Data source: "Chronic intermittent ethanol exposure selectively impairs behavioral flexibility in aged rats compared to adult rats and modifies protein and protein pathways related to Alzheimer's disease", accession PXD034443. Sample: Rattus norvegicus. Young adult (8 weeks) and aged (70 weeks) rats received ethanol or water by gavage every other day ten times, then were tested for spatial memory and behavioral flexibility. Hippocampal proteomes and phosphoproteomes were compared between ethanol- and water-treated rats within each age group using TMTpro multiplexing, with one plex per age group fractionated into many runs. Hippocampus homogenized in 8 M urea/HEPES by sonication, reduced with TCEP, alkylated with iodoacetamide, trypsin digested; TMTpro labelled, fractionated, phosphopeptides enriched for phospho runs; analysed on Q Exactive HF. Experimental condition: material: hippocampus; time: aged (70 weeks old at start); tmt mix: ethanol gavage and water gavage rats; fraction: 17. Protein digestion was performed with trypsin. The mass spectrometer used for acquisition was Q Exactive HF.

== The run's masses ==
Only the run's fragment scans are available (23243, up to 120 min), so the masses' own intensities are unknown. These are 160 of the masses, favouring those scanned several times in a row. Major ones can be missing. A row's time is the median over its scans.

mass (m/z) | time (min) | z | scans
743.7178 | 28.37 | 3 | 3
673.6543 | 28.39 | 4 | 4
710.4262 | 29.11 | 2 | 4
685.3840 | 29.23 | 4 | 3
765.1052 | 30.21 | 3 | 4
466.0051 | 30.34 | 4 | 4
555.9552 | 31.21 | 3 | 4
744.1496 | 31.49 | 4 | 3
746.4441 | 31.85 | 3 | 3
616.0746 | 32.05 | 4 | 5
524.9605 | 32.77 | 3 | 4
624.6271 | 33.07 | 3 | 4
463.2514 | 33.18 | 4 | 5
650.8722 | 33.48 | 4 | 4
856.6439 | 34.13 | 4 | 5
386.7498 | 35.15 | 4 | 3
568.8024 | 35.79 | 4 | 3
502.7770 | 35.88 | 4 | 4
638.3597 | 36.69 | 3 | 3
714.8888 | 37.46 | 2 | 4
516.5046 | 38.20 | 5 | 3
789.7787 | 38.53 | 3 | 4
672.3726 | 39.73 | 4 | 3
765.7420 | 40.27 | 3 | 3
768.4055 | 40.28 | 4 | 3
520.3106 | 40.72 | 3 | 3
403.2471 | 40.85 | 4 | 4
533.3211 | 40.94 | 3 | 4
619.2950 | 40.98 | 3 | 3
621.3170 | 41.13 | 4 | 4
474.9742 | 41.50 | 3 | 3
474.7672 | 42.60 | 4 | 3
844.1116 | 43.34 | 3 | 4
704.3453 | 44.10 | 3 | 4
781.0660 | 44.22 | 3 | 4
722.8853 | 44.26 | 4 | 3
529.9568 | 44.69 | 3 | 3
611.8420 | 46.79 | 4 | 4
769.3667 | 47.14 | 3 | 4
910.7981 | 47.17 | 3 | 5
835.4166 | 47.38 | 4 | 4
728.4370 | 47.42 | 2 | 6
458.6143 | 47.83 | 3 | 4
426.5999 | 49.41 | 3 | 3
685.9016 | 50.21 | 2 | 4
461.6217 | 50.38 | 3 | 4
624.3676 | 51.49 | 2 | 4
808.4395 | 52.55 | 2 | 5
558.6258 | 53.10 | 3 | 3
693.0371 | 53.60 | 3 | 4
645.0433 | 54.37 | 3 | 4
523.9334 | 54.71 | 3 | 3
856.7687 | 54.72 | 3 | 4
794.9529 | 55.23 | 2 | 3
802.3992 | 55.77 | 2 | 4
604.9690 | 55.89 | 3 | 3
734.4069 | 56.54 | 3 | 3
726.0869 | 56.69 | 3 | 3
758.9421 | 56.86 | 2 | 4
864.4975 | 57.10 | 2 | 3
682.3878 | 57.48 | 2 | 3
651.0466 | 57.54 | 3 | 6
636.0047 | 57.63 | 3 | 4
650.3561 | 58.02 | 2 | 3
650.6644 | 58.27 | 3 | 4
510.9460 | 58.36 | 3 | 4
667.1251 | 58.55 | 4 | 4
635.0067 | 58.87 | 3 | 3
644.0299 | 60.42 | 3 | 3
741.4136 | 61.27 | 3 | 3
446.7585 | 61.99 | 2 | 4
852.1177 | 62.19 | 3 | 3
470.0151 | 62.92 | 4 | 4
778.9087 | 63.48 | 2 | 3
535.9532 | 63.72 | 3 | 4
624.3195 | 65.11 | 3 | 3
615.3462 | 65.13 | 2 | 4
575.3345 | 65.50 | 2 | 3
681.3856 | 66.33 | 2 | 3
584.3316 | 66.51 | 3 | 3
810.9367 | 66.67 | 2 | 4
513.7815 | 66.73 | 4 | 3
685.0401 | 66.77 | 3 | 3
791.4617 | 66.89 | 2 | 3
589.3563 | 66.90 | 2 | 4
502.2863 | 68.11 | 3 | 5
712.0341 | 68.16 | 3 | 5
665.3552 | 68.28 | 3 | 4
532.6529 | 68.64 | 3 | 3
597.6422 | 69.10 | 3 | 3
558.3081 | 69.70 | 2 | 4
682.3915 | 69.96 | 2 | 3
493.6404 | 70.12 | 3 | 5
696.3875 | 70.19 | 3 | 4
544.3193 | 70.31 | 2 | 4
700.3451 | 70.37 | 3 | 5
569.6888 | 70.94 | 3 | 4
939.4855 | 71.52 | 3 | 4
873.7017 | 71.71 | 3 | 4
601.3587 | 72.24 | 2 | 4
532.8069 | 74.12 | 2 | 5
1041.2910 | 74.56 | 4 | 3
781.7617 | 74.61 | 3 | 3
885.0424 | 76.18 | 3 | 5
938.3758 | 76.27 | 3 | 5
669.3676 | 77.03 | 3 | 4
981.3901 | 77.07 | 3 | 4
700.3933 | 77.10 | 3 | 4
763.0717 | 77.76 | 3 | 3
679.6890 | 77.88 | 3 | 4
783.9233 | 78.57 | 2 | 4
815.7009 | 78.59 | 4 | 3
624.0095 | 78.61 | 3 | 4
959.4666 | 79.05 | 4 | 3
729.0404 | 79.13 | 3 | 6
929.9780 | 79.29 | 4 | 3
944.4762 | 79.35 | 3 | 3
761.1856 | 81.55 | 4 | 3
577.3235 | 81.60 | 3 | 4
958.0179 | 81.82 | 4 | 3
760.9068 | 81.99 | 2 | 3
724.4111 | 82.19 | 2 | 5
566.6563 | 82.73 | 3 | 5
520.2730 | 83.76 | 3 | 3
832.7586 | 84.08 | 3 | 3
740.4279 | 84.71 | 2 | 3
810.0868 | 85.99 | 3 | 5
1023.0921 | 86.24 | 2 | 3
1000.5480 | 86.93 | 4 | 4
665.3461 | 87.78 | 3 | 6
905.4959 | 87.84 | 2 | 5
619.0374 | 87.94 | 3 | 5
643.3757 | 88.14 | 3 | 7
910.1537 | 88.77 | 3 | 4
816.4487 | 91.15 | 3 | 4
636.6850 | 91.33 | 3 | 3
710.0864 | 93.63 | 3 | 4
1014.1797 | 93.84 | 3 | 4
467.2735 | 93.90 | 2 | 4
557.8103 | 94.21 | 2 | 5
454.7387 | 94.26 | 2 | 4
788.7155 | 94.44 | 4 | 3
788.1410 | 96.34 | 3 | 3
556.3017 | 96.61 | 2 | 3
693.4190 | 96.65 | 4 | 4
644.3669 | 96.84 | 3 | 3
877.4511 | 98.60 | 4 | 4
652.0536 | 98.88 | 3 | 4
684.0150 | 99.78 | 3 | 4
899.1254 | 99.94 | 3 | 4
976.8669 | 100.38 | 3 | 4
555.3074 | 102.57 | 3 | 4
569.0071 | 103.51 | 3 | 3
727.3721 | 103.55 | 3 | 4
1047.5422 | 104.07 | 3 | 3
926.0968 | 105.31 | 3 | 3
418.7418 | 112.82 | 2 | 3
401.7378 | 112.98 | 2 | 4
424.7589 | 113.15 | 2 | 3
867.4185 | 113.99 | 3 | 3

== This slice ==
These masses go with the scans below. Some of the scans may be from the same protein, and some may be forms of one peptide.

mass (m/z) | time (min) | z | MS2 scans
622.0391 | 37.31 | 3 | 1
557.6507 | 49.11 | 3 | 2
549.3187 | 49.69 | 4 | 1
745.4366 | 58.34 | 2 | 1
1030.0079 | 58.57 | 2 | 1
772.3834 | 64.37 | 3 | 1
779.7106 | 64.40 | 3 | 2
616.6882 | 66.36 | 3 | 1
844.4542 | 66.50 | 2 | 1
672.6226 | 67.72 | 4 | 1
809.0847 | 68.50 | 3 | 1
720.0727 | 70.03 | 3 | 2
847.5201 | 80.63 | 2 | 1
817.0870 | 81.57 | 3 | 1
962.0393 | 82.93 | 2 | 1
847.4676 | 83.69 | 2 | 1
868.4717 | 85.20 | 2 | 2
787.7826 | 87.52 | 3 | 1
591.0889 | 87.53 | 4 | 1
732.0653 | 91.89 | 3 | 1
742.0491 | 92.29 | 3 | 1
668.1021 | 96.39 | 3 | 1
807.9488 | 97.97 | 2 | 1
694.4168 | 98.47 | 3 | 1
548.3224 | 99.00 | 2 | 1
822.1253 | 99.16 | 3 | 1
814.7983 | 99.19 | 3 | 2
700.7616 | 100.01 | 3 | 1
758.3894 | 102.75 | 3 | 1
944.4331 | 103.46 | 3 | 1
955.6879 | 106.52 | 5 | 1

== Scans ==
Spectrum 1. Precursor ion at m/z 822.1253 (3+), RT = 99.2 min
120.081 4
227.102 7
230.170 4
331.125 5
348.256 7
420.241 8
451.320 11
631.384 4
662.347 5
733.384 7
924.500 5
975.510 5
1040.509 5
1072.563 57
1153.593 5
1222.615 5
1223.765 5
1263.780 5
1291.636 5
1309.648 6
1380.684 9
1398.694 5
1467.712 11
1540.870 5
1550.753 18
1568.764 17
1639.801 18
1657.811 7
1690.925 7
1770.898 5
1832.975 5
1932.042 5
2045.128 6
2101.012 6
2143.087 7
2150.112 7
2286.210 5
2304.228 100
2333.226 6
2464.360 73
Interpreted peaks:
- b1, 420.24
- y1, 451.32
- b5, 924.50
- y12, 1540.87
- y14, 1832.98
- y15, 1932.04
- y16, 2045.13
- p, 2464.36
Peptide: [TMTpro]-DIVYEMGELGVLGPTIK[TMTpro] with a sodium ion in place of a proton (+21.982 Da) (unlocalised) - 0.30
From: Glutaryl-CoA dehydrogenase, mitochondrial (Gcdh, A6IY64), if the peptide is right

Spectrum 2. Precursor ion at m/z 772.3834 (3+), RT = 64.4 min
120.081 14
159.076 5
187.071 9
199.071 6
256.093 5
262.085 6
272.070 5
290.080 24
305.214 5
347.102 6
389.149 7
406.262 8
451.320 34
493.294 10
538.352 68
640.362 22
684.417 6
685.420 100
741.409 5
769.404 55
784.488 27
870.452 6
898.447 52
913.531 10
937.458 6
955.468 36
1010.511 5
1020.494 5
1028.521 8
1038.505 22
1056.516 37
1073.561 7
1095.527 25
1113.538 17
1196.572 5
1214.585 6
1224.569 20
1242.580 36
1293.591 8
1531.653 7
Interpreted peaks:
- F immonium, 120.08
- int. GT, 159.08
- int. EG, 187.07
- int. EC[Carbamidomethyl]-CO, 262.09
- int. EC[Carbamidomethyl]-H2O, 272.07
- int. EC[Carbamidomethyl], 290.08
- cleaved tag, 305.21
- int. GEC[Carbamidomethyl], 347.10
- int. C[Carbamidomethyl]EV, 389.15
- b1, 406.26
- y1, 451.32
- b2, 493.29
- y2, 538.35
- b3, 640.36
- y3, 685.42
- a4, 741.41
- b4, 769.40
- y4, 784.49
- a5, 870.45
- b5, 898.45
- y5, 913.53
- b6-H2O, 937.46
- b6, 955.47
- a7, 1028.52
- b7-H2O, 1038.51
- b7, 1056.52
- y6, 1073.56
- b8-H2O, 1095.53
- b8, 1113.54
- a9, 1214.59
- b9-H2O, 1224.57
- b9, 1242.58
- b11, 1531.65
Peptide: [TMTpro]-TSFEEGTGEC[Carbamidomethyl]EVFSK[TMTpro] - 0.99
From: Heat shock 70 kDa protein 4L (Hspa4l, F7F2F3)

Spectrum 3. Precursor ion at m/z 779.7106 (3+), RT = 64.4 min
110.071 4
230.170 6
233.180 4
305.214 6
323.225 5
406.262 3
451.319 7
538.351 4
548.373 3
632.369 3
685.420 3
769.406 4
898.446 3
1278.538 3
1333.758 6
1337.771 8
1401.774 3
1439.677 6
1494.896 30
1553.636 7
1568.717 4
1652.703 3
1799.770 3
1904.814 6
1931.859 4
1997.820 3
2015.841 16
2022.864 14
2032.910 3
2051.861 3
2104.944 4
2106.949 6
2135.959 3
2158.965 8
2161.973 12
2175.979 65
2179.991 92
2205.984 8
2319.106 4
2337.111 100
Interpreted peaks:
- cleaved tag, 305.21
- b1, 406.26
- y1, 451.32
- y2, 538.35
- y3, 685.42
- b4, 769.41
- b5, 898.45
- y10, 1439.68
- b11, 1553.64
- y11, 1568.72
- b12, 1652.70
- b13, 1799.77
- y14, 1931.86
- p, 2337.11
Peptide: [TMTpro]-TSFEEGTGEC[Carbamidomethyl]EVFSK[TMTpro] + a sodium ion in place of a proton (+21.982 Da) (site open) - 0.40
From: Heat shock 70 kDa protein 4L (Hspa4l, F7F2F3), if the peptide is right

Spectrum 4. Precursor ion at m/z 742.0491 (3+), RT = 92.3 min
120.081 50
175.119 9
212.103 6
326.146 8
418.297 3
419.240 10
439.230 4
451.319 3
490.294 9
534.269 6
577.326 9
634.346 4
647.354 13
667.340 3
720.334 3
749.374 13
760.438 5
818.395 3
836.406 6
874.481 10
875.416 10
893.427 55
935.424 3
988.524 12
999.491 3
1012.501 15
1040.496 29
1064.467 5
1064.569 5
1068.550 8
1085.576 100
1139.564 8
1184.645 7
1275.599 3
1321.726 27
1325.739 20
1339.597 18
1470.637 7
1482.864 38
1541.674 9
Interpreted peaks:
- F immonium, 120.08
- y1, 175.12
- int. PN, 212.10
- int. PNN, 326.15
- y3, 419.24
- int. PNNI, 439.23
- b2, 490.29
- y4, 534.27
- b3, 577.33
- b4, 634.35
- y5, 647.35
- int. PNNILD, 667.34
- b5, 749.37
- y6, 760.44
- b6-H2O, 818.40
- b6, 836.41
- y7, 874.48
- b7-H2O, 875.42
- b7, 893.43
- y8, 988.52
- a8, 1012.50
- b8, 1040.50
- y9-NH3, 1068.55
- y9, 1085.58
- b9, 1139.56
- y10, 1184.65
Peptide: [TMTpro]-NASGDSGFVPNNILDIMR - 0.99
From: Epidermal growth factor receptor kinase substrate 8 (Eps8, F1M3L7)

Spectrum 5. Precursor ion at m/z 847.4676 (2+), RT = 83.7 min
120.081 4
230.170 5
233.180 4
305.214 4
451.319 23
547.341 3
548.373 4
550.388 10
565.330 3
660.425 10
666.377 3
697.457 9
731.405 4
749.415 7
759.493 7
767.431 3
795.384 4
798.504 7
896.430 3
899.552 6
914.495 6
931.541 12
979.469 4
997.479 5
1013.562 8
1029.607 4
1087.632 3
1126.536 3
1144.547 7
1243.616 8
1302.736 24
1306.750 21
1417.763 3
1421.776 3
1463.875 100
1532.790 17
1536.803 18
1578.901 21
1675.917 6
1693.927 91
Interpreted peaks:
- F immonium, 120.08
- cleaved tag, 305.21
- y1, 451.32
- y2, 550.39
- y3, 697.46
- b4, 795.38
- y4, 798.50
- b5, 896.43
- y5, 899.55
- b6-H2O, 979.47
- b6, 997.48
- b7-H2O, 1126.54
- b7, 1144.55
- b8, 1243.62
- p, 1693.93
Peptide: [TMTpro]-DDPYTTFVK[TMTpro] - 0.99
From: Cofilin-1 (Cfl1, P45592)

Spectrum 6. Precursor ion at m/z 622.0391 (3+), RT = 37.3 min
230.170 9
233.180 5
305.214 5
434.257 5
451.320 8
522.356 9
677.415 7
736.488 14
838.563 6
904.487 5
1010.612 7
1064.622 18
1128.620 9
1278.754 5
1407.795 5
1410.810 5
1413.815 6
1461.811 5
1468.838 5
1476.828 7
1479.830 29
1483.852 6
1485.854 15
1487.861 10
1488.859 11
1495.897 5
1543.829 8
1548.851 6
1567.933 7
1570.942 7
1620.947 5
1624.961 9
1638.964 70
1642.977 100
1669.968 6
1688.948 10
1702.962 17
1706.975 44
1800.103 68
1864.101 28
Interpreted peaks:
- cleaved tag, 305.21
- b1, 434.26
- y1, 451.32
- y2, 522.36
- y4, 736.49
- a2, 838.56
- b4-CH4SO, 1064.62
- b4, 1128.62
- b6-CH4SO, 1278.75
- p, 1864.10
Peptide: [TMTpro]-EK[TMTpro]M[Oxidation]DLTAK[TMTpro] - 0.90
From: Malate dehydrogenase, cytoplasmic (Mdh1, O88989)

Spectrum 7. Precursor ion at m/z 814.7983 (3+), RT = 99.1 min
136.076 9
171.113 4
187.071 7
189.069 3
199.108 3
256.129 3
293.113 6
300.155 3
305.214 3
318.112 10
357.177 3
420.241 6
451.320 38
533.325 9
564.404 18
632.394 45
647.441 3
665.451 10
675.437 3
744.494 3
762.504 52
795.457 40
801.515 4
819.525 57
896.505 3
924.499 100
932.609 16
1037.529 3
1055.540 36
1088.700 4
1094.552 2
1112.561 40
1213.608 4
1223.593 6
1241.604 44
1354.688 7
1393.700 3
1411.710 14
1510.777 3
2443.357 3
Interpreted peaks:
- Y immonium, 136.08
- int. LG, 171.11
- int. GE, 187.07
- int. MG, 189.07
- int. PT, 199.11
- int. GPT, 256.13
- int. YE, 293.11
- int. GEL, 300.16
- cleaved tag, 305.21
- int. EMG, 318.11
- int. GELG, 357.18
- b1, 420.24
- y1, 451.32
- b2, 533.33
- y2, 564.40
- b3, 632.39
- y3-H2O, 647.44
- y3, 665.45
- y4-H2O, 744.49
- y4, 762.50
- b4, 795.46
- y5-H2O, 801.52
- y5, 819.53
- a5, 896.51
- b5, 924.50
- y6, 932.61
- b6-H2O, 1037.53
- b6, 1055.54
- y8, 1088.70
- b7-H2O, 1094.55
- b7, 1112.56
- a8, 1213.61
- b8-H2O, 1223.59
- b8, 1241.60
- b9, 1354.69
- b10-H2O, 1393.70
- b10, 1411.71
- b11, 1510.78
Peptide: [TMTpro]-DIVYEMGELGVLGPTIK[TMTpro] - 0.99
From: Glutaryl-CoA dehydrogenase, mitochondrial (Gcdh, A6IY64)

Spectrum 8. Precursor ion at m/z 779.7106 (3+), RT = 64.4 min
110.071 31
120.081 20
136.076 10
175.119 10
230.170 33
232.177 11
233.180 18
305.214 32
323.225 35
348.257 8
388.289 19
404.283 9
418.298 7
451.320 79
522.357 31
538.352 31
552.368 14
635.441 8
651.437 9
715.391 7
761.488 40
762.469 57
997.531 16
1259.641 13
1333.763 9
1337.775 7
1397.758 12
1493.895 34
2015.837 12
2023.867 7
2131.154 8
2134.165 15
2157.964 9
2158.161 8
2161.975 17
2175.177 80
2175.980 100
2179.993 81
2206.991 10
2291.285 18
Interpreted peaks:
- F immonium, 120.08
- cleaved tag, 305.21
- y1, 451.32
- y2, 538.35
Peptide: [TMTpro]-TSFEEGTGEC[Carbamidomethyl]EVFSK[TMTpro] plus a sodium ion in place of a proton (+21.982 Da), site not determined - 0.40; [TMTpro]-WASDEM[Oxidation]PSTSNGESSK[TMTpro] - 0.05
From: Heat shock 70 kDa protein 4L (Hspa4l, F7F2F3), if the peptide is right

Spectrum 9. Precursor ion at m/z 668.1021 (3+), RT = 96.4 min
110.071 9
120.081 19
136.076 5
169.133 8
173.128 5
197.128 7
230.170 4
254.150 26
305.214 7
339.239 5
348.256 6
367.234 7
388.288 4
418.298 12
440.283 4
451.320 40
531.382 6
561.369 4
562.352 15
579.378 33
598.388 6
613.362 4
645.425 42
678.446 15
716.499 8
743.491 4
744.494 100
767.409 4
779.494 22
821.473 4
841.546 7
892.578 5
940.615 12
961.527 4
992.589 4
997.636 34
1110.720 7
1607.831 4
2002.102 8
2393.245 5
Interpreted peaks:
- int. VP-CO, 169.13
- int. VP, 197.13
- int. PVG, 254.15
- cleaved tag, 305.21
- int. PVGL, 367.23
- b1, 418.30
- y1, 451.32
- b2, 531.38
- y2-H2O, 561.37
- y2-NH3, 562.35
- y2, 579.38
- b3, 645.43
- y3, 678.45
- a4, 716.50
- b4, 744.49
- y4, 779.49
- b5, 841.55
- y5, 892.58
- b6, 940.62
- b7, 997.64
- b8, 1110.72
Peptide: [TMTpro]-ILNVPVGLLTVQK[TMTpro] - 0.99
From: Dedicator of cyto-kinesis 1 (Dock1, A0ABK0LYE1)

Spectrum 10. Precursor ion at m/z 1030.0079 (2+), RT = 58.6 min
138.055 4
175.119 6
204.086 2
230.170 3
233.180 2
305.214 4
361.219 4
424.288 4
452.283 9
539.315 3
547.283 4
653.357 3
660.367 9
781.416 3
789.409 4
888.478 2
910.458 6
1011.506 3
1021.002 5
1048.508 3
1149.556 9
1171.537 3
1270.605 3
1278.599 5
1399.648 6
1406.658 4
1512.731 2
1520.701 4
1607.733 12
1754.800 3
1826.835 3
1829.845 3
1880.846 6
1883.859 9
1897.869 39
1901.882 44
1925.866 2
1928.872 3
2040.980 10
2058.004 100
Interpreted peaks:
- y1, 175.12
- cleaved tag, 305.21
- y3, 361.22
- a1, 424.29
- b1, 452.28
- b2, 539.32
- y5, 547.28
- b3, 653.36
- y6, 660.37
- b4, 781.42
- y7, 789.41
- y8, 888.48
- b5, 910.46
- b6, 1011.51
- p-H2O^2, 1021.00
- y9, 1048.51
- y10, 1149.56
- b7, 1171.54
- b8, 1270.61
- y11, 1278.60
- b9, 1399.65
- y12, 1406.66
- b10, 1512.73
- y13, 1520.70
- y14, 1607.73
Peptide: [TMTpro]-FSNQETC[Carbamidomethyl]VEIGESVR - 0.99
From: Ribose-phosphate pyrophosphokinase 1 (Prps1, P60892)

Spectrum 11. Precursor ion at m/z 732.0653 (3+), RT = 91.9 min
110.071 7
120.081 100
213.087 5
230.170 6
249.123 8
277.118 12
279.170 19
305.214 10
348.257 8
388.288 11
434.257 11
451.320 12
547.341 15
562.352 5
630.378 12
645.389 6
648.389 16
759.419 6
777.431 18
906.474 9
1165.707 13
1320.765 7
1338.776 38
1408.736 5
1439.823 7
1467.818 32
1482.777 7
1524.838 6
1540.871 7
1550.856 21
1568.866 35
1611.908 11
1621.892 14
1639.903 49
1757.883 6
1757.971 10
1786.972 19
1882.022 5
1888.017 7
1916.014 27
Interpreted peaks:
- F immonium, 120.08
- int. FE-CO, 249.12
- int. FE, 277.12
- y2, 279.17
- cleaved tag, 305.21
- b1, 434.26
- b2, 547.34
- int. EK[TMTpro], 562.35
- b3-H2O, 630.38
- b3, 648.39
- b4-H2O, 759.42
- b4, 777.43
- b5, 906.47
- b6-H2O, 1320.77
- b6, 1338.78
- a7, 1439.82
- b7, 1467.82
- a8, 1540.87
- b8-H2O, 1550.86
- b8, 1568.87
- a9, 1611.91
- b9-H2O, 1621.89
- b9, 1639.90
- b10, 1786.97
- a11, 1888.02
- b11, 1916.01
Peptide: [TMTpro]-ELTEEK[TMTpro]ETAFEFL - 0.99
From: Malate dehydrogenase, cytoplasmic (Mdh1, O88989)

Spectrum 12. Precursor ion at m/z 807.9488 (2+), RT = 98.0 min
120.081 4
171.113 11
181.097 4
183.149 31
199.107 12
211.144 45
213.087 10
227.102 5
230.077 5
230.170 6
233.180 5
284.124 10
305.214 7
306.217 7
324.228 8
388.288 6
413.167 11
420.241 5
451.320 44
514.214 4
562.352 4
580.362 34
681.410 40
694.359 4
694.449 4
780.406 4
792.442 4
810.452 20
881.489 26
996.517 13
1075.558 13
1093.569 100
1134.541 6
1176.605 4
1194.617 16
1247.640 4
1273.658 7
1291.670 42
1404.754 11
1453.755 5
Interpreted peaks: nothing assigned
Peptide: no peptide assigned

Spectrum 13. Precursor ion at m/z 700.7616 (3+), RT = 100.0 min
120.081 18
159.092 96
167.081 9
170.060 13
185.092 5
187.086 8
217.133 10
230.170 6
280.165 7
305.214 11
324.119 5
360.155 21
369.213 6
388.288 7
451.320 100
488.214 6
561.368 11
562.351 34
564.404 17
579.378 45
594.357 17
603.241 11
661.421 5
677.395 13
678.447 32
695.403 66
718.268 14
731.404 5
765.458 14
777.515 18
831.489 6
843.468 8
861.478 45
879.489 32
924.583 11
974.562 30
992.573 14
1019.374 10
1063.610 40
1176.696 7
Interpreted peaks:
- F immonium, 120.08
- int. PS-H2O, 167.08
- int. PS, 185.09
- cleaved tag, 305.21
- int. PSLA, 369.21
- y1, 451.32
- y2, 564.40
- b3, 594.36
- y3-NH3, 661.42
- b4-H2O, 677.40
- y3, 678.45
- b4, 695.40
- y4, 777.52
- b6-H2O, 861.48
- b6, 879.49
- y5, 924.58
- b7-H2O, 974.56
- b7, 992.57
- b8, 1063.61
- b9, 1176.70
Peptide: [TMTpro]-FAATPSLALFVNLK[TMTpro] - 0.99
From: Dedicator of cyto-kinesis 1 (Dock1, A0ABK0LYE1)

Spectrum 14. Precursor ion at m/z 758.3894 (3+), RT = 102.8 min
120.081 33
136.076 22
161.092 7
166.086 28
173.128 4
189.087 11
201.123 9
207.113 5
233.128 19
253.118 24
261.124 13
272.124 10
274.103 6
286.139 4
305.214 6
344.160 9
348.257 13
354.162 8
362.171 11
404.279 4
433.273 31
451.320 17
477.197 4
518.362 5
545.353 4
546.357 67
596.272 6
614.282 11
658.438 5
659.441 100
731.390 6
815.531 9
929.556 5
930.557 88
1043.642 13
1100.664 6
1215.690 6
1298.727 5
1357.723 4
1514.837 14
Interpreted peaks:
- F immonium, 120.08
- Y immonium, 136.08
- int. TS-CO, 161.09
- y1, 166.09
- int. TV-CO, 173.13
- int. TS, 189.09
- int. TV, 201.12
- int. PY-CO, 233.13
- y2, 253.12
- int. PY, 261.12
- int. VGD, 272.12
- int. GDT, 274.10
- int. GDI, 286.14
- cleaved tag, 305.21
- int. PYT-H2O, 344.16
- y3, 354.16
- int. PYT, 362.17
- b1, 433.27
- int. DPYT, 477.20
- a2, 518.36
- b2, 546.36
- y5-H2O, 596.27
- y5, 614.28
- b3, 659.44
- b5, 815.53
- b6, 930.56
- b7, 1043.64
- b8, 1100.66
- b9, 1215.69
- b10-H2O, 1298.73
Peptide: [TMTpro]-QILVGDIGDTVEDPYTSF - 0.99
From: a variant or close relative of Cofilin-1 (Cfl1, P45592)

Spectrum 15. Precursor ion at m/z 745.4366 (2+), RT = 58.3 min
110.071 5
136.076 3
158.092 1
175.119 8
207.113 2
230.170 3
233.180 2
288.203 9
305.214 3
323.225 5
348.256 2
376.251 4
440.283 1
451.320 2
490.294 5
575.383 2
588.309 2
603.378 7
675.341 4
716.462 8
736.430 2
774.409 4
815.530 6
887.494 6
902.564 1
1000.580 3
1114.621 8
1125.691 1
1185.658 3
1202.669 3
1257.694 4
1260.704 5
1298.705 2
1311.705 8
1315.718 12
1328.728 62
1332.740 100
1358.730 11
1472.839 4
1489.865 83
Interpreted peaks:
- y1-NH3, 158.09
- y1, 175.12
- y2, 288.20
- cleaved tag, 305.21
- a1, 348.26
- b1, 376.25
- b2, 490.29
- a3, 575.38
- y5, 588.31
- b3, 603.38
- y6, 675.34
- b4, 716.46
- p-H2O^2, 736.43
- y7, 774.41
- b5, 815.53
- y8, 887.49
- b6, 902.56
- y9, 1000.58
- y10, 1114.62
- b9, 1202.67
- p, 1489.87
Peptide: [TMTpro]-ANILVSGNEIR - 0.99
From: Protein O-linked-mannose beta-1,4-N-acetylglucosaminyltransferase 2 (Pomgnt2, Q5NDF0)

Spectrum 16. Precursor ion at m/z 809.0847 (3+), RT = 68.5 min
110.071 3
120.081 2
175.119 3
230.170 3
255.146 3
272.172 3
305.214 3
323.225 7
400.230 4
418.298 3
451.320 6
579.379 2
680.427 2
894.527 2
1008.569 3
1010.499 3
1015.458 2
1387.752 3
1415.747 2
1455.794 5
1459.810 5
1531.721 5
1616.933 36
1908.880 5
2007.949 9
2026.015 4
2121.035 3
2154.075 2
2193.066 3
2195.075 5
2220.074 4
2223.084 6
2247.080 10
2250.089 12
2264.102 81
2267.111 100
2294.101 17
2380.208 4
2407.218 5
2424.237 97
Interpreted peaks: nothing assigned
Peptide: unknown

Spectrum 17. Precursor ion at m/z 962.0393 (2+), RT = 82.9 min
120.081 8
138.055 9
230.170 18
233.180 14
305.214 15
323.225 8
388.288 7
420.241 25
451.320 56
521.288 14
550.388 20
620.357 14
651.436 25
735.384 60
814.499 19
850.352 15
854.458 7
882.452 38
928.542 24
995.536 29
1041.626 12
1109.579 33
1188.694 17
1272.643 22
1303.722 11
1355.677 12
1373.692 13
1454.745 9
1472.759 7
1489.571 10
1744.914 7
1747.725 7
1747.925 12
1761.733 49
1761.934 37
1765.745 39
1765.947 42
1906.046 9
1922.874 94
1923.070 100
Interpreted peaks:
- F immonium, 120.08
- cleaved tag, 305.21
- b1, 420.24
- y1, 451.32
- b2, 521.29
- y2, 550.39
- b3, 620.36
- y3, 651.44
- b4, 735.38
- y4, 814.50
- a5, 854.46
- b5, 882.45
- y5, 928.54
- b6, 995.54
- y6, 1041.63
- b7, 1109.58
- y7, 1188.69
- b8, 1272.64
- y8, 1303.72
- b9-H2O, 1355.68
- b9, 1373.69
- b10-H2O, 1454.75
- b10, 1472.76
- p, 1923.07
Peptide: [TMTpro]-DTVDFLNYTVK[TMTpro] - 0.99
From: Epidermal growth factor receptor kinase substrate 8 (Eps8, F1M3L7)

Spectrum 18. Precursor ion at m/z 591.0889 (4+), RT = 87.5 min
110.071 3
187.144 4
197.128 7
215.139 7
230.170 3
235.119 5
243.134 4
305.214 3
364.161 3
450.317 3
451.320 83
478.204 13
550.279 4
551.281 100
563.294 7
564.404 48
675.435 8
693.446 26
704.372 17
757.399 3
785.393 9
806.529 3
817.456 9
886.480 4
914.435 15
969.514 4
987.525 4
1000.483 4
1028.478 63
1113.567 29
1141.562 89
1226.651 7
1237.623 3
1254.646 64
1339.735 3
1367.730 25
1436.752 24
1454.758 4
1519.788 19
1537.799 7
Interpreted peaks:
- H immonium, 110.07
- int. TL-CO, 187.14
- int. TL-H2O, 197.13
- int. TL, 215.14
- int. PH, 235.12
- int. LE, 243.13
- cleaved tag, 305.21
- int. PHE, 364.16
- y1, 451.32
- int. PHEN, 478.20
- b2, 551.28
- y2, 564.40
- y3-H2O, 675.44
- y3, 693.45
- int. PHENIL, 704.37
- a4, 757.40
- b4, 785.39
- y4, 806.53
- b5, 914.44
- a6, 1000.48
- b6, 1028.48
- a7, 1113.57
- b7, 1141.56
- a8, 1226.65
- b8-NH3, 1237.62
- b8, 1254.65
- a9, 1339.74
- b9, 1367.73
- b10-H2O, 1436.75
- b10, 1454.76
- b11-H2O, 1537.80
Peptide: [TMTpro]-MDPHENILLSTLEIK[TMTpro] - 0.99
From: Gamma-aminobutyric acid receptor subunit beta-2 (Gabrb2, P63138)

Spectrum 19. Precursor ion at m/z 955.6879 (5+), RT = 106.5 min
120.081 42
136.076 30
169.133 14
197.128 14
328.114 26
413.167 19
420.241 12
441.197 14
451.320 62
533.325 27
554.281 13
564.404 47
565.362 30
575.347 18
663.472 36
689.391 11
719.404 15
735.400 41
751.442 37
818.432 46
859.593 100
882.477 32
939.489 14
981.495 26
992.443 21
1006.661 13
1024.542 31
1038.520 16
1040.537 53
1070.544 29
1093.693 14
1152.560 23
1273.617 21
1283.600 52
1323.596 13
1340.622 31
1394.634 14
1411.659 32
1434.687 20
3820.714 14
Interpreted peaks:
- F immonium, 120.08
- Y immonium, 136.08
- int. VP-CO, 169.13
- int. VP, 197.13
- int. PDD, 328.11
- int. PEGE, 413.17
- b1, 420.24
- int. PDDL, 441.20
- y1, 451.32
- b2, 533.33
- int. PDDLL, 554.28
- y2, 564.40
- y3, 663.47
- b3, 735.40
- y5, 859.59
- b5, 939.49
- y6, 1006.66
- b6, 1040.54
- y7, 1093.69
- b10-H2O, 1434.69
Peptide: [TMTpro]-DIW[Oxidation]FGTPEGEFVSMGVISDGNSYGVPDDLLYSFPVVIK[TMTpro] - 0.80; [TMTpro]-DIWFGTPEGEFVSM[Oxidation]GVISDGNSYGVPDDLLYSFPVVIK[TMTpro] - 0.10
From: Malate dehydrogenase, cytoplasmic (Mdh1, O88989)

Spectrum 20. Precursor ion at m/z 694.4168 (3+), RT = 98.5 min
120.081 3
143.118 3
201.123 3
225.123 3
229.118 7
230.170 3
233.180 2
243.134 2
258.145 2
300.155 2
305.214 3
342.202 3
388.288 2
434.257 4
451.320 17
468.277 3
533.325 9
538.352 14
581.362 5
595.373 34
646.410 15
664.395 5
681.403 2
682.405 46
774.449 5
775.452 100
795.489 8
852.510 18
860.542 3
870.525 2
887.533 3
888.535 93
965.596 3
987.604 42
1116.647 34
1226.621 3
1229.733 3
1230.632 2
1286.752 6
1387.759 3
Interpreted peaks:
- int. IS, 201.12
- int. LE-H2O, 225.12
- int. VE, 229.12
- int. LE, 243.13
- int. GIS, 258.15
- int. ELG, 300.16
- cleaved tag, 305.21
- int. VLE, 342.20
- b1, 434.26
- y1, 451.32
- b2, 533.33
- y2, 538.35
- y3, 595.37
- b3, 646.41
- y4-H2O, 664.40
- y4, 682.41
- b4, 775.45
- y5, 795.49
- y6, 852.51
- a5, 860.54
- b5-H2O, 870.53
- b5, 888.54
- y7, 965.60
- b6, 987.60
- b7, 1116.65
- b8, 1229.73
- b9, 1286.75
Peptide: [TMTpro]-EVLEIVELGISGSK[TMTpro] - 0.99
From: Ral GTPase-activating protein subunit beta (Ralgapb, P86410)

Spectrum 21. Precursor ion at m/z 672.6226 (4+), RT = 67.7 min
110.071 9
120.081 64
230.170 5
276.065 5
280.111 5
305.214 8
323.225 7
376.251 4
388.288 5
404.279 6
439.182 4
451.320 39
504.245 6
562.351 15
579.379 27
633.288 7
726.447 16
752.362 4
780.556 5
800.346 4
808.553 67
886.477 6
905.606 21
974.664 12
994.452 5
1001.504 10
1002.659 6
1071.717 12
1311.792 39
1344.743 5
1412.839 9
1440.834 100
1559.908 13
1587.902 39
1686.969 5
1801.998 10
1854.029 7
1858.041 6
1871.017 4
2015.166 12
Interpreted peaks:
- F immonium, 120.08
- int. DC[Carbamidomethyl], 276.07
- cleaved tag, 305.21
- b1, 376.25
- int. PPDE, 439.18
- y1, 451.32
- int. PPPPD, 504.25
- y2-NH3, 562.35
- y2, 579.38
- int. PPPPDE, 633.29
- y3, 726.45
- a2, 780.56
- b2, 808.55
- y4, 886.48
- b3, 905.61
- a4, 974.66
- y5, 1001.50
- b4, 1002.66
- b7, 1311.79
- a8, 1412.84
- b8, 1440.83
- a9, 1559.91
- b9, 1587.90
- b10, 1686.97
- b11, 1802.00
Peptide: [TMTpro]-AK[TMTpro]PPPPDEFVDC[Carbamidomethyl]FQK[TMTpro] - 0.99
From: Epidermal growth factor receptor kinase substrate 8 (Eps8, F1M3L7)

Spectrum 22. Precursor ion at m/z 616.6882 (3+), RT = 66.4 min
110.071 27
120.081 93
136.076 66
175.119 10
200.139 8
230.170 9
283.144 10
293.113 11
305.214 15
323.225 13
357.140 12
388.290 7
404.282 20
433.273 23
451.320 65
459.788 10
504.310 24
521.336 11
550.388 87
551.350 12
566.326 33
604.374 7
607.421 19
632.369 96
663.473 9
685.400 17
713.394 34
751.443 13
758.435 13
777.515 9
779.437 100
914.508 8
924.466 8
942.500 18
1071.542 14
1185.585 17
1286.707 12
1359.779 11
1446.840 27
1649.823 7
Interpreted peaks:
- F immonium, 120.08
- Y immonium, 136.08
- int. YE, 293.11
- cleaved tag, 305.21
- b1, 433.27
- y1, 451.32
- b2, 504.31
- y2, 550.39
- a3, 604.37
- b3, 632.37
- y3, 663.47
- a4, 751.44
- y4, 777.52
- b4, 779.44
- a5, 914.51
- b5, 942.50
- b6, 1071.54
- b7, 1185.59
Peptide: [TMTpro]-QAQFYENIVK[TMTpro] - 0.99
From: Dedicator of cyto-kinesis 1 (Dock1, A0ABK0LYE1)

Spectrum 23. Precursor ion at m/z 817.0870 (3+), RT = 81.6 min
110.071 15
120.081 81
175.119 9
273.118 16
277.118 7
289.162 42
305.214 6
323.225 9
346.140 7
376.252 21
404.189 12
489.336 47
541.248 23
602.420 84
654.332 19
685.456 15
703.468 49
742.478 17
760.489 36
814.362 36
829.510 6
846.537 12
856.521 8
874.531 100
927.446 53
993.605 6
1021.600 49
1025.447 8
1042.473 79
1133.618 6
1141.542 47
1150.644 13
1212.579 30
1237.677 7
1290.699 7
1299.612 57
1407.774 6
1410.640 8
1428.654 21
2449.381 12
Interpreted peaks:
- H immonium, 110.07
- F immonium, 120.08
- y1, 175.12
- int. TGN, 273.12
- int. FE, 277.12
- y2, 289.16
- cleaved tag, 305.21
- b1, 376.25
- y3, 404.19
- b2, 489.34
- y4, 541.25
- b3, 602.42
- y5, 654.33
- b4-H2O, 685.46
- b4, 703.47
- b5-H2O, 742.48
- b5, 760.49
- y6, 814.36
- a6, 846.54
- b6-H2O, 856.52
- b6, 874.53
- y7, 927.45
- a7, 993.61
- b7, 1021.60
- y8-NH3, 1025.45
- y8, 1042.47
- b8-NH3, 1133.62
- y9, 1141.54
- b8, 1150.64
- y10, 1212.58
- b9, 1237.68
- b10-H2O, 1290.70
- y11, 1299.61
- b11, 1407.77
- y12-H2O, 1410.64
- y12, 1428.65
Peptide: [TMTpro]-ALLTGNFESAVDLC[Carbamidomethyl]LHDNR - 0.99
From: Protein transport protein Sec31A (Sec31a, Q9Z2Q1)

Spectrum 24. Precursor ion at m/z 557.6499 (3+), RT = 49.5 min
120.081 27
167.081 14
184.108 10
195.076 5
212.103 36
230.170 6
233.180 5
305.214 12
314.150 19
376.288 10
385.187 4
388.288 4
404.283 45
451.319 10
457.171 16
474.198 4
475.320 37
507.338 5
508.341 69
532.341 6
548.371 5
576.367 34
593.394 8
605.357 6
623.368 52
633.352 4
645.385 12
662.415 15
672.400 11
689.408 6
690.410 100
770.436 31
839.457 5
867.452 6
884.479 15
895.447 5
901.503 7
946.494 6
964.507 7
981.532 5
Interpreted peaks:
- F immonium, 120.08
- int. NP-CO, 184.11
- int. NP, 212.10
- cleaved tag, 305.21
- a1, 376.29
- b1, 404.28
- y1, 451.32
- int. PNFD, 474.20
- b2, 475.32
- y2, 508.34
- a3, 548.37
- b3, 576.37
- y3-H2O, 605.36
- y3, 623.37
- a4, 662.42
- b4-H2O, 672.40
- b4, 690.41
- y4, 770.44
- y5-NH3, 867.45
- y5, 884.48
- b6, 901.50
- y6-NH3, 964.51
- y6, 981.53
Peptide: [TMTpro]-VATNPNFDGK[TMTpro] - 0.99
From: Atlastin-1 (Atl1, Q6PST4)

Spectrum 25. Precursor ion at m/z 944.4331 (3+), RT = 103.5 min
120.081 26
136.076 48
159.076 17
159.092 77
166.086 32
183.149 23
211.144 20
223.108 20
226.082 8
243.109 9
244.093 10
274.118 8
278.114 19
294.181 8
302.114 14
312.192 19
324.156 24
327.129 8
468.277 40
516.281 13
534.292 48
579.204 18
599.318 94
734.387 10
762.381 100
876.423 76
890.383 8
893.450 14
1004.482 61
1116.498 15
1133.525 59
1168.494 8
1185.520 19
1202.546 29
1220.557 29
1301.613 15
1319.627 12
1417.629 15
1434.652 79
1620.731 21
Interpreted peaks:
- F immonium, 120.08
- Y immonium, 136.08
- int. TG, 159.08
- W immonium, 159.09
- y1, 166.09
- int. PL-CO, 183.15
- int. PL, 211.14
- y2, 223.11
- int. NE-H2O, 226.08
- int. NQ, 243.11
- int. NE, 244.09
- int. DW-CO, 274.12
- int. YN, 278.11
- int. PLT-H2O, 294.18
- int. DW, 302.11
- int. PLT, 312.19
- y3, 324.16
- b1, 468.28
- y5-H2O, 516.28
- y5, 534.29
- b2, 599.32
- a3, 734.39
- b3, 762.38
- b4, 876.42
- b5, 1004.48
- b6-NH3, 1116.50
- b6, 1133.53
- b7-H2O, 1202.55
- b7, 1220.56
- b8-H2O, 1301.61
- b8, 1319.63
- b9-NH3, 1417.63
- b9, 1434.65
- b10, 1620.73
Peptide: [TMTpro]-YMYNQESVDWVGDYNEPLTGF - 0.99
From: Atlastin-1 (Atl1, Q6PST4)

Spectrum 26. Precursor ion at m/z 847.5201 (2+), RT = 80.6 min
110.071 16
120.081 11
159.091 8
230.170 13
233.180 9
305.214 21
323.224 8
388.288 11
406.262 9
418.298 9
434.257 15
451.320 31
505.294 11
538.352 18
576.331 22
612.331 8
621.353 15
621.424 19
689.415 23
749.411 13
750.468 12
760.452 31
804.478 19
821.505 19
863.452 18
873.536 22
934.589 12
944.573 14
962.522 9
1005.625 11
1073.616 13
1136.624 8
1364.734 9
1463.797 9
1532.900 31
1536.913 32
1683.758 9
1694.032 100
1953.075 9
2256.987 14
Interpreted peaks:
- cleaved tag, 305.21
- a1, 406.26
- b1, 434.26
- y1, 451.32
- b2, 505.29
- b3, 576.33
- y3, 621.42
- b4, 689.42
- y4, 750.47
- b5, 760.45
- y5-NH3, 804.48
- y5, 821.51
- b6, 873.54
- y6, 934.59
- b7, 944.57
- y7, 1005.63
- b8, 1073.62
- p, 1694.03
Peptide: [TMTpro]-EAALALAEGLK[TMTpro] - 0.99
From: Deoxyhypusine hydroxylase (Dohh, Q5PPJ4)

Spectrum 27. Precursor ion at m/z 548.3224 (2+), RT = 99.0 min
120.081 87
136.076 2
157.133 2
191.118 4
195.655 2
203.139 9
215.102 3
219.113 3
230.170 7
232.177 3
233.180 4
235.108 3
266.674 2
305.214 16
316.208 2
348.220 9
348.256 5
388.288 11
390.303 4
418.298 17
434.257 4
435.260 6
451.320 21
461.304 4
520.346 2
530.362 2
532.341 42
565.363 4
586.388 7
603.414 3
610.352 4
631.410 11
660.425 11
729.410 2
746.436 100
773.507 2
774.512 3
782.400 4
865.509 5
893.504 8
Interpreted peaks:
- F immonium, 120.08
- int. FA-CO, 191.12
- y2, 203.14
- int. VD, 215.10
- int. FA, 219.11
- cleaved tag, 305.21
- a1, 390.30
- b1, 418.30
- b2, 532.34
- a3, 603.41
- b3, 631.41
- b4-NH3, 729.41
- b4, 746.44
- a5, 865.51
- b5, 893.50
Peptide: [TMTpro]-LNVDFAL - 0.95
From: Ribose-phosphate pyrophosphokinase 1 (Prps1, P60892)

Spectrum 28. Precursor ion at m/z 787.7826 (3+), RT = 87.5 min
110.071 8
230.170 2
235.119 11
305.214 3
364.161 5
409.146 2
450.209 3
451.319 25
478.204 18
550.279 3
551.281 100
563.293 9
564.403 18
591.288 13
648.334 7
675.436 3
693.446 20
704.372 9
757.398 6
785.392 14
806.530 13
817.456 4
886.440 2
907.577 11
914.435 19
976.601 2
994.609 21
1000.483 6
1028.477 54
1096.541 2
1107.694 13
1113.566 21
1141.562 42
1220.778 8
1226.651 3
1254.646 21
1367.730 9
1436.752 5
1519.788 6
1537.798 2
The same neutral mass as scan 18, in a different charge state and at about the same time. The peaks in common include scan 18's b6, b7, b8, b9, y1, y2, y3 and y4.
Interpreted peaks:
- H immonium, 110.07
- int. PH, 235.12
- cleaved tag, 305.21
- int. PHE, 364.16
- y1, 451.32
- int. PHEN, 478.20
- b2, 551.28
- y2, 564.40
- int. PHENI, 591.29
- b3, 648.33
- y3-H2O, 675.44
- y3, 693.45
- int. PHENIL, 704.37
- a4, 757.40
- b4, 785.39
- y4, 806.53
- a5, 886.44
- y5, 907.58
- b5, 914.44
- y6-H2O, 976.60
- y6, 994.61
- a6, 1000.48
- b6, 1028.48
- y7, 1107.69
- a7, 1113.57
- b7, 1141.56
- y8, 1220.78
- a8, 1226.65
- b8, 1254.65
- b9, 1367.73
- b10-H2O, 1436.75
- b11-H2O, 1537.80
Peptide: [TMTpro]-MDPHENILLSTLEIK[TMTpro] - 0.99
From: Gamma-aminobutyric acid receptor subunit beta-2 (Gabrb2, P63138)

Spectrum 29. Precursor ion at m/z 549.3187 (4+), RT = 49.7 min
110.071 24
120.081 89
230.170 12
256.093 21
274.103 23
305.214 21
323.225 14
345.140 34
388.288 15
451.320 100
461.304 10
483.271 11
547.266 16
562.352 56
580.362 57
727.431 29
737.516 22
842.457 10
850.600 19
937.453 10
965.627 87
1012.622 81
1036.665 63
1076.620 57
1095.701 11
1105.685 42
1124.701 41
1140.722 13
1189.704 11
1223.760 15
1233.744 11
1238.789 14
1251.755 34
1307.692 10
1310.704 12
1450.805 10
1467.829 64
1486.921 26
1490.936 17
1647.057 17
Interpreted peaks:
- F immonium, 120.08
- int. DAS-H2O, 256.09
- int. DAS, 274.10
- cleaved tag, 305.21
- int. QTD, 345.14
- y1, 451.32
- b5^2, 562.35
- y2, 580.36
- y3, 727.43
- b1, 737.52
- y4, 842.46
- b2, 850.60
- b3, 965.63
- b4, 1036.67
- b5-H2O, 1105.69
- a6, 1223.76
- b6-H2O, 1233.74
- b6, 1251.76
- b8-NH3, 1450.81
- b8, 1467.83
Peptide: [TMTpro]-K[TMTpro]IDASQTDFEK[TMTpro] - 0.99
From: Protein transport protein Sec31A (Sec31a, Q9Z2Q1)

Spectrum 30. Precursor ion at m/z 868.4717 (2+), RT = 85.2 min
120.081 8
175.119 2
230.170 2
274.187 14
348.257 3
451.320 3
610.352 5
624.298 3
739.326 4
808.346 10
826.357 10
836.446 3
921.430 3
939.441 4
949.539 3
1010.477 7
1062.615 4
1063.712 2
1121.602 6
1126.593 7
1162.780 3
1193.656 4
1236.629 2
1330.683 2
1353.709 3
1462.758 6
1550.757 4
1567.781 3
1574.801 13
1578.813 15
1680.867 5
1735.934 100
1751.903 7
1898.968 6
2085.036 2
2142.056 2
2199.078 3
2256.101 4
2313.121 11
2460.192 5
Interpreted peaks:
- F immonium, 120.08
- y1, 175.12
- y2, 274.19
- b3, 610.35
- b5, 836.45
- b6, 949.54
- b7, 1062.62
- y10, 1126.59
- b8, 1193.66
- y12, 1330.68
- b11, 1462.76
- p, 1735.93
Peptide: [TMTpro]-TGFPEIIMPGDVR - 0.99
From: Dedicator of cyto-kinesis 1 (Dock1, A0ABK0LYE1)

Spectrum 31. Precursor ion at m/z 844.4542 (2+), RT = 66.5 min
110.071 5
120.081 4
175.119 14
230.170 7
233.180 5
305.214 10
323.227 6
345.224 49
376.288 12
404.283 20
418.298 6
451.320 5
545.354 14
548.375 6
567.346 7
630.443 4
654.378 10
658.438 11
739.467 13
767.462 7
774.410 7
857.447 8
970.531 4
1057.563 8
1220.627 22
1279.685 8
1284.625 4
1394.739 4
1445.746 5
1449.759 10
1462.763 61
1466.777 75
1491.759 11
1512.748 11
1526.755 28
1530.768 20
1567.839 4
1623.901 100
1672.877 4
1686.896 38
Interpreted peaks:
- y1, 175.12
- cleaved tag, 305.21
- y3, 345.22
- a1, 376.29
- b1, 404.28
- b2, 567.35
- b3, 654.38
- a4, 739.47
- b4, 767.46
- y8, 774.41
- y9-CH4SO, 857.45
- y10-CH4SO, 970.53
- y11-CH4SO, 1057.56
- y12-CH4SO, 1220.63
- b10-CH4SO, 1279.69
- y12, 1284.63
Peptide: [TMTpro]-VYSIM[Oxidation]GGSIDGLR - 0.99
From: Protein transport protein Sec31A (Sec31a, Q9Z2Q1)

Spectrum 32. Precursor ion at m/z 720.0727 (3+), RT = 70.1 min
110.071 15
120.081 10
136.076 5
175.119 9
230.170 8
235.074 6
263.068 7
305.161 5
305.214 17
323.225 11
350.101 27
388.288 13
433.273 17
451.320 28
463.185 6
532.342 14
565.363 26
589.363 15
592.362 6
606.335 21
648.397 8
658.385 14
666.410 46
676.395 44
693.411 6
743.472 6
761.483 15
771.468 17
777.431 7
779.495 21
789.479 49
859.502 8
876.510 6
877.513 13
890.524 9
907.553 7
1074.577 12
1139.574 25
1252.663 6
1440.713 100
Interpreted peaks:
- int. SM[Oxidation], 235.07
- int. M[Oxidation]D, 263.07
- cleaved tag, 305.21
- int. SM[Oxidation]D, 350.10
- b1, 433.27
- y1, 451.32
- int. ISM[Oxidation]D, 463.19
- b2, 532.34
- y2, 565.36
- b3, 589.36
- y3-H2O, 648.40
- b4-H2O, 658.39
- y3, 666.41
- b4, 676.40
- y4-H2O, 761.48
- b5-H2O, 771.47
- y4, 779.50
- b5, 789.48
- b6, 876.51
- y5-NH3, 890.52
- y5, 907.55
- b8-CH4SO, 1074.58
Peptide: [TMTpro]-QVGSISM[Oxidation]DLQLTNK[TMTpro] - 0.99
From: AP-1 complex subunit beta-1 (Ap1b1, P52303)

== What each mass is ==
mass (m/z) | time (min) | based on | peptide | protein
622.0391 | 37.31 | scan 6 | [TMTpro]-EK[TMTpro]M[Oxidation]DLTAK[TMTpro] | Mdh1
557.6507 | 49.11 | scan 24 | [TMTpro]-VATNPNFDGK[TMTpro] | Atl1
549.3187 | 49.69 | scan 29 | [TMTpro]-K[TMTpro]IDASQTDFEK[TMTpro] | Sec31a
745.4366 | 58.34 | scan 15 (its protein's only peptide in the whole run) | [TMTpro]-ANILVSGNEIR | Pomgnt2 (rests on one peptide)
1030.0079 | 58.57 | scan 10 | [TMTpro]-FSNQETC[Carbamidomethyl]VEIGESVR | Prps1
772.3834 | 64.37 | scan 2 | [TMTpro]-TSFEEGTGEC[Carbamidomethyl]EVFSK[TMTpro] | Hspa4l
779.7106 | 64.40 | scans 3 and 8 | [TMTpro]-TSFEEGTGEC[Carbamidomethyl]EVFSK[TMTpro] + a sodium ion in place of a proton (+21.982 Da) (site open) (only a guess) | Hspa4l, if the peptide is right
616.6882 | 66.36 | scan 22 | [TMTpro]-QAQFYENIVK[TMTpro] | Dock1
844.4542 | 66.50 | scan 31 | [TMTpro]-VYSIM[Oxidation]GGSIDGLR | Sec31a
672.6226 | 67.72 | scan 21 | [TMTpro]-AK[TMTpro]PPPPDEFVDC[Carbamidomethyl]FQK[TMTpro] | Eps8
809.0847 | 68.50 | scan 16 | not assigned | -
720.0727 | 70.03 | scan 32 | [TMTpro]-QVGSISM[Oxidation]DLQLTNK[TMTpro] | Ap1b1
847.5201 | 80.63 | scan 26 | [TMTpro]-EAALALAEGLK[TMTpro] | Dohh
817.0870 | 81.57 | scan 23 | [TMTpro]-ALLTGNFESAVDLC[Carbamidomethyl]LHDNR | Sec31a
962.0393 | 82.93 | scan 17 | [TMTpro]-DTVDFLNYTVK[TMTpro] | Eps8
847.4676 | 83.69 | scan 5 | [TMTpro]-DDPYTTFVK[TMTpro] | Cfl1
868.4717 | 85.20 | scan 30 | [TMTpro]-TGFPEIIMPGDVR | Dock1
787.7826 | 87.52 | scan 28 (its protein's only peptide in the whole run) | [TMTpro]-MDPHENILLSTLEIK[TMTpro] | Gabrb2 (rests on one peptide)
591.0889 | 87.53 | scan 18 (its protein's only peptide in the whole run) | [TMTpro]-MDPHENILLSTLEIK[TMTpro] | Gabrb2 (rests on one peptide)
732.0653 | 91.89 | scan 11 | [TMTpro]-ELTEEK[TMTpro]ETAFEFL | Mdh1
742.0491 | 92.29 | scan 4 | [TMTpro]-NASGDSGFVPNNILDIMR | Eps8
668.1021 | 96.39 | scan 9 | [TMTpro]-ILNVPVGLLTVQK[TMTpro] | Dock1
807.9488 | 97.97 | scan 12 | not assigned | -
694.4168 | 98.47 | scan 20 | [TMTpro]-EVLEIVELGISGSK[TMTpro] | Ralgapb
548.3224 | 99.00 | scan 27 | [TMTpro]-LNVDFAL | Prps1
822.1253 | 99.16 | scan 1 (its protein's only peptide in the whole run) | [TMTpro]-DIVYEMGELGVLGPTIK[TMTpro], carrying a sodium ion in place of a proton (+21.982 Da) at an undetermined site (only a guess) | Gcdh, if the peptide is right (rests on one peptide)
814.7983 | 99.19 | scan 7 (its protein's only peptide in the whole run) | [TMTpro]-DIVYEMGELGVLGPTIK[TMTpro] | Gcdh (rests on one peptide)
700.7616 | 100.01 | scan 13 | [TMTpro]-FAATPSLALFVNLK[TMTpro] | Dock1
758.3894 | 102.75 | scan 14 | [TMTpro]-QILVGDIGDTVEDPYTSF | a variant or close relative of Cfl1
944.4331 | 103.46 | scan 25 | [TMTpro]-YMYNQESVDWVGDYNEPLTGF | Atl1
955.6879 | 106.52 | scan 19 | [TMTpro]-DIW[Oxidation]FGTPEGEFVSMGVISDGNSYGVPDDLLYSFPVVIK[TMTpro] (site uncertain) | Mdh1

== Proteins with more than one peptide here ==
- Scans 4, 17 and 21: 3 peptides of Epidermal growth factor receptor kinase substrate 8 (Eps8, F1M3L7). These scans cover residues 320-334, 389-399 and 572-589 of its 822 residues.
- Scans 5 and 14: 2 peptides of Cofilin-1 (Cfl1, P45592) or of its close relatives.
- Scans 6, 11 and 19: 3 peptides of Malate dehydrogenase, cytoplasmic (Mdh1, O88989). These scans cover residues 256-293 and 311-331 of its 334 residues.
- Scans 9, 13, 22 and 30: 4 peptides of Dedicator of cyto-kinesis 1 (Dock1, A0ABK0LYE1). These scans cover residues 217-230, 434-446, 846-858 and 1342-1351 of its 1885 residues.
- Scans 10 and 27: 2 peptides of Ribose-phosphate pyrophosphokinase 1 (Prps1, P60892). These scans cover residues 35-49 and 185-191 of its 318 residues.
- Scans 23, 29 and 31: 3 peptides of Protein transport protein Sec31A (Sec31a, Q9Z2Q1). These scans cover residues 330-342, 460-470 and 576-594 of its 1249 residues.
- Scans 24 and 25: 2 peptides of Atlastin-1 (Atl1, Q6PST4). These scans cover residues 90-110 and 276-285 of its 558 residues.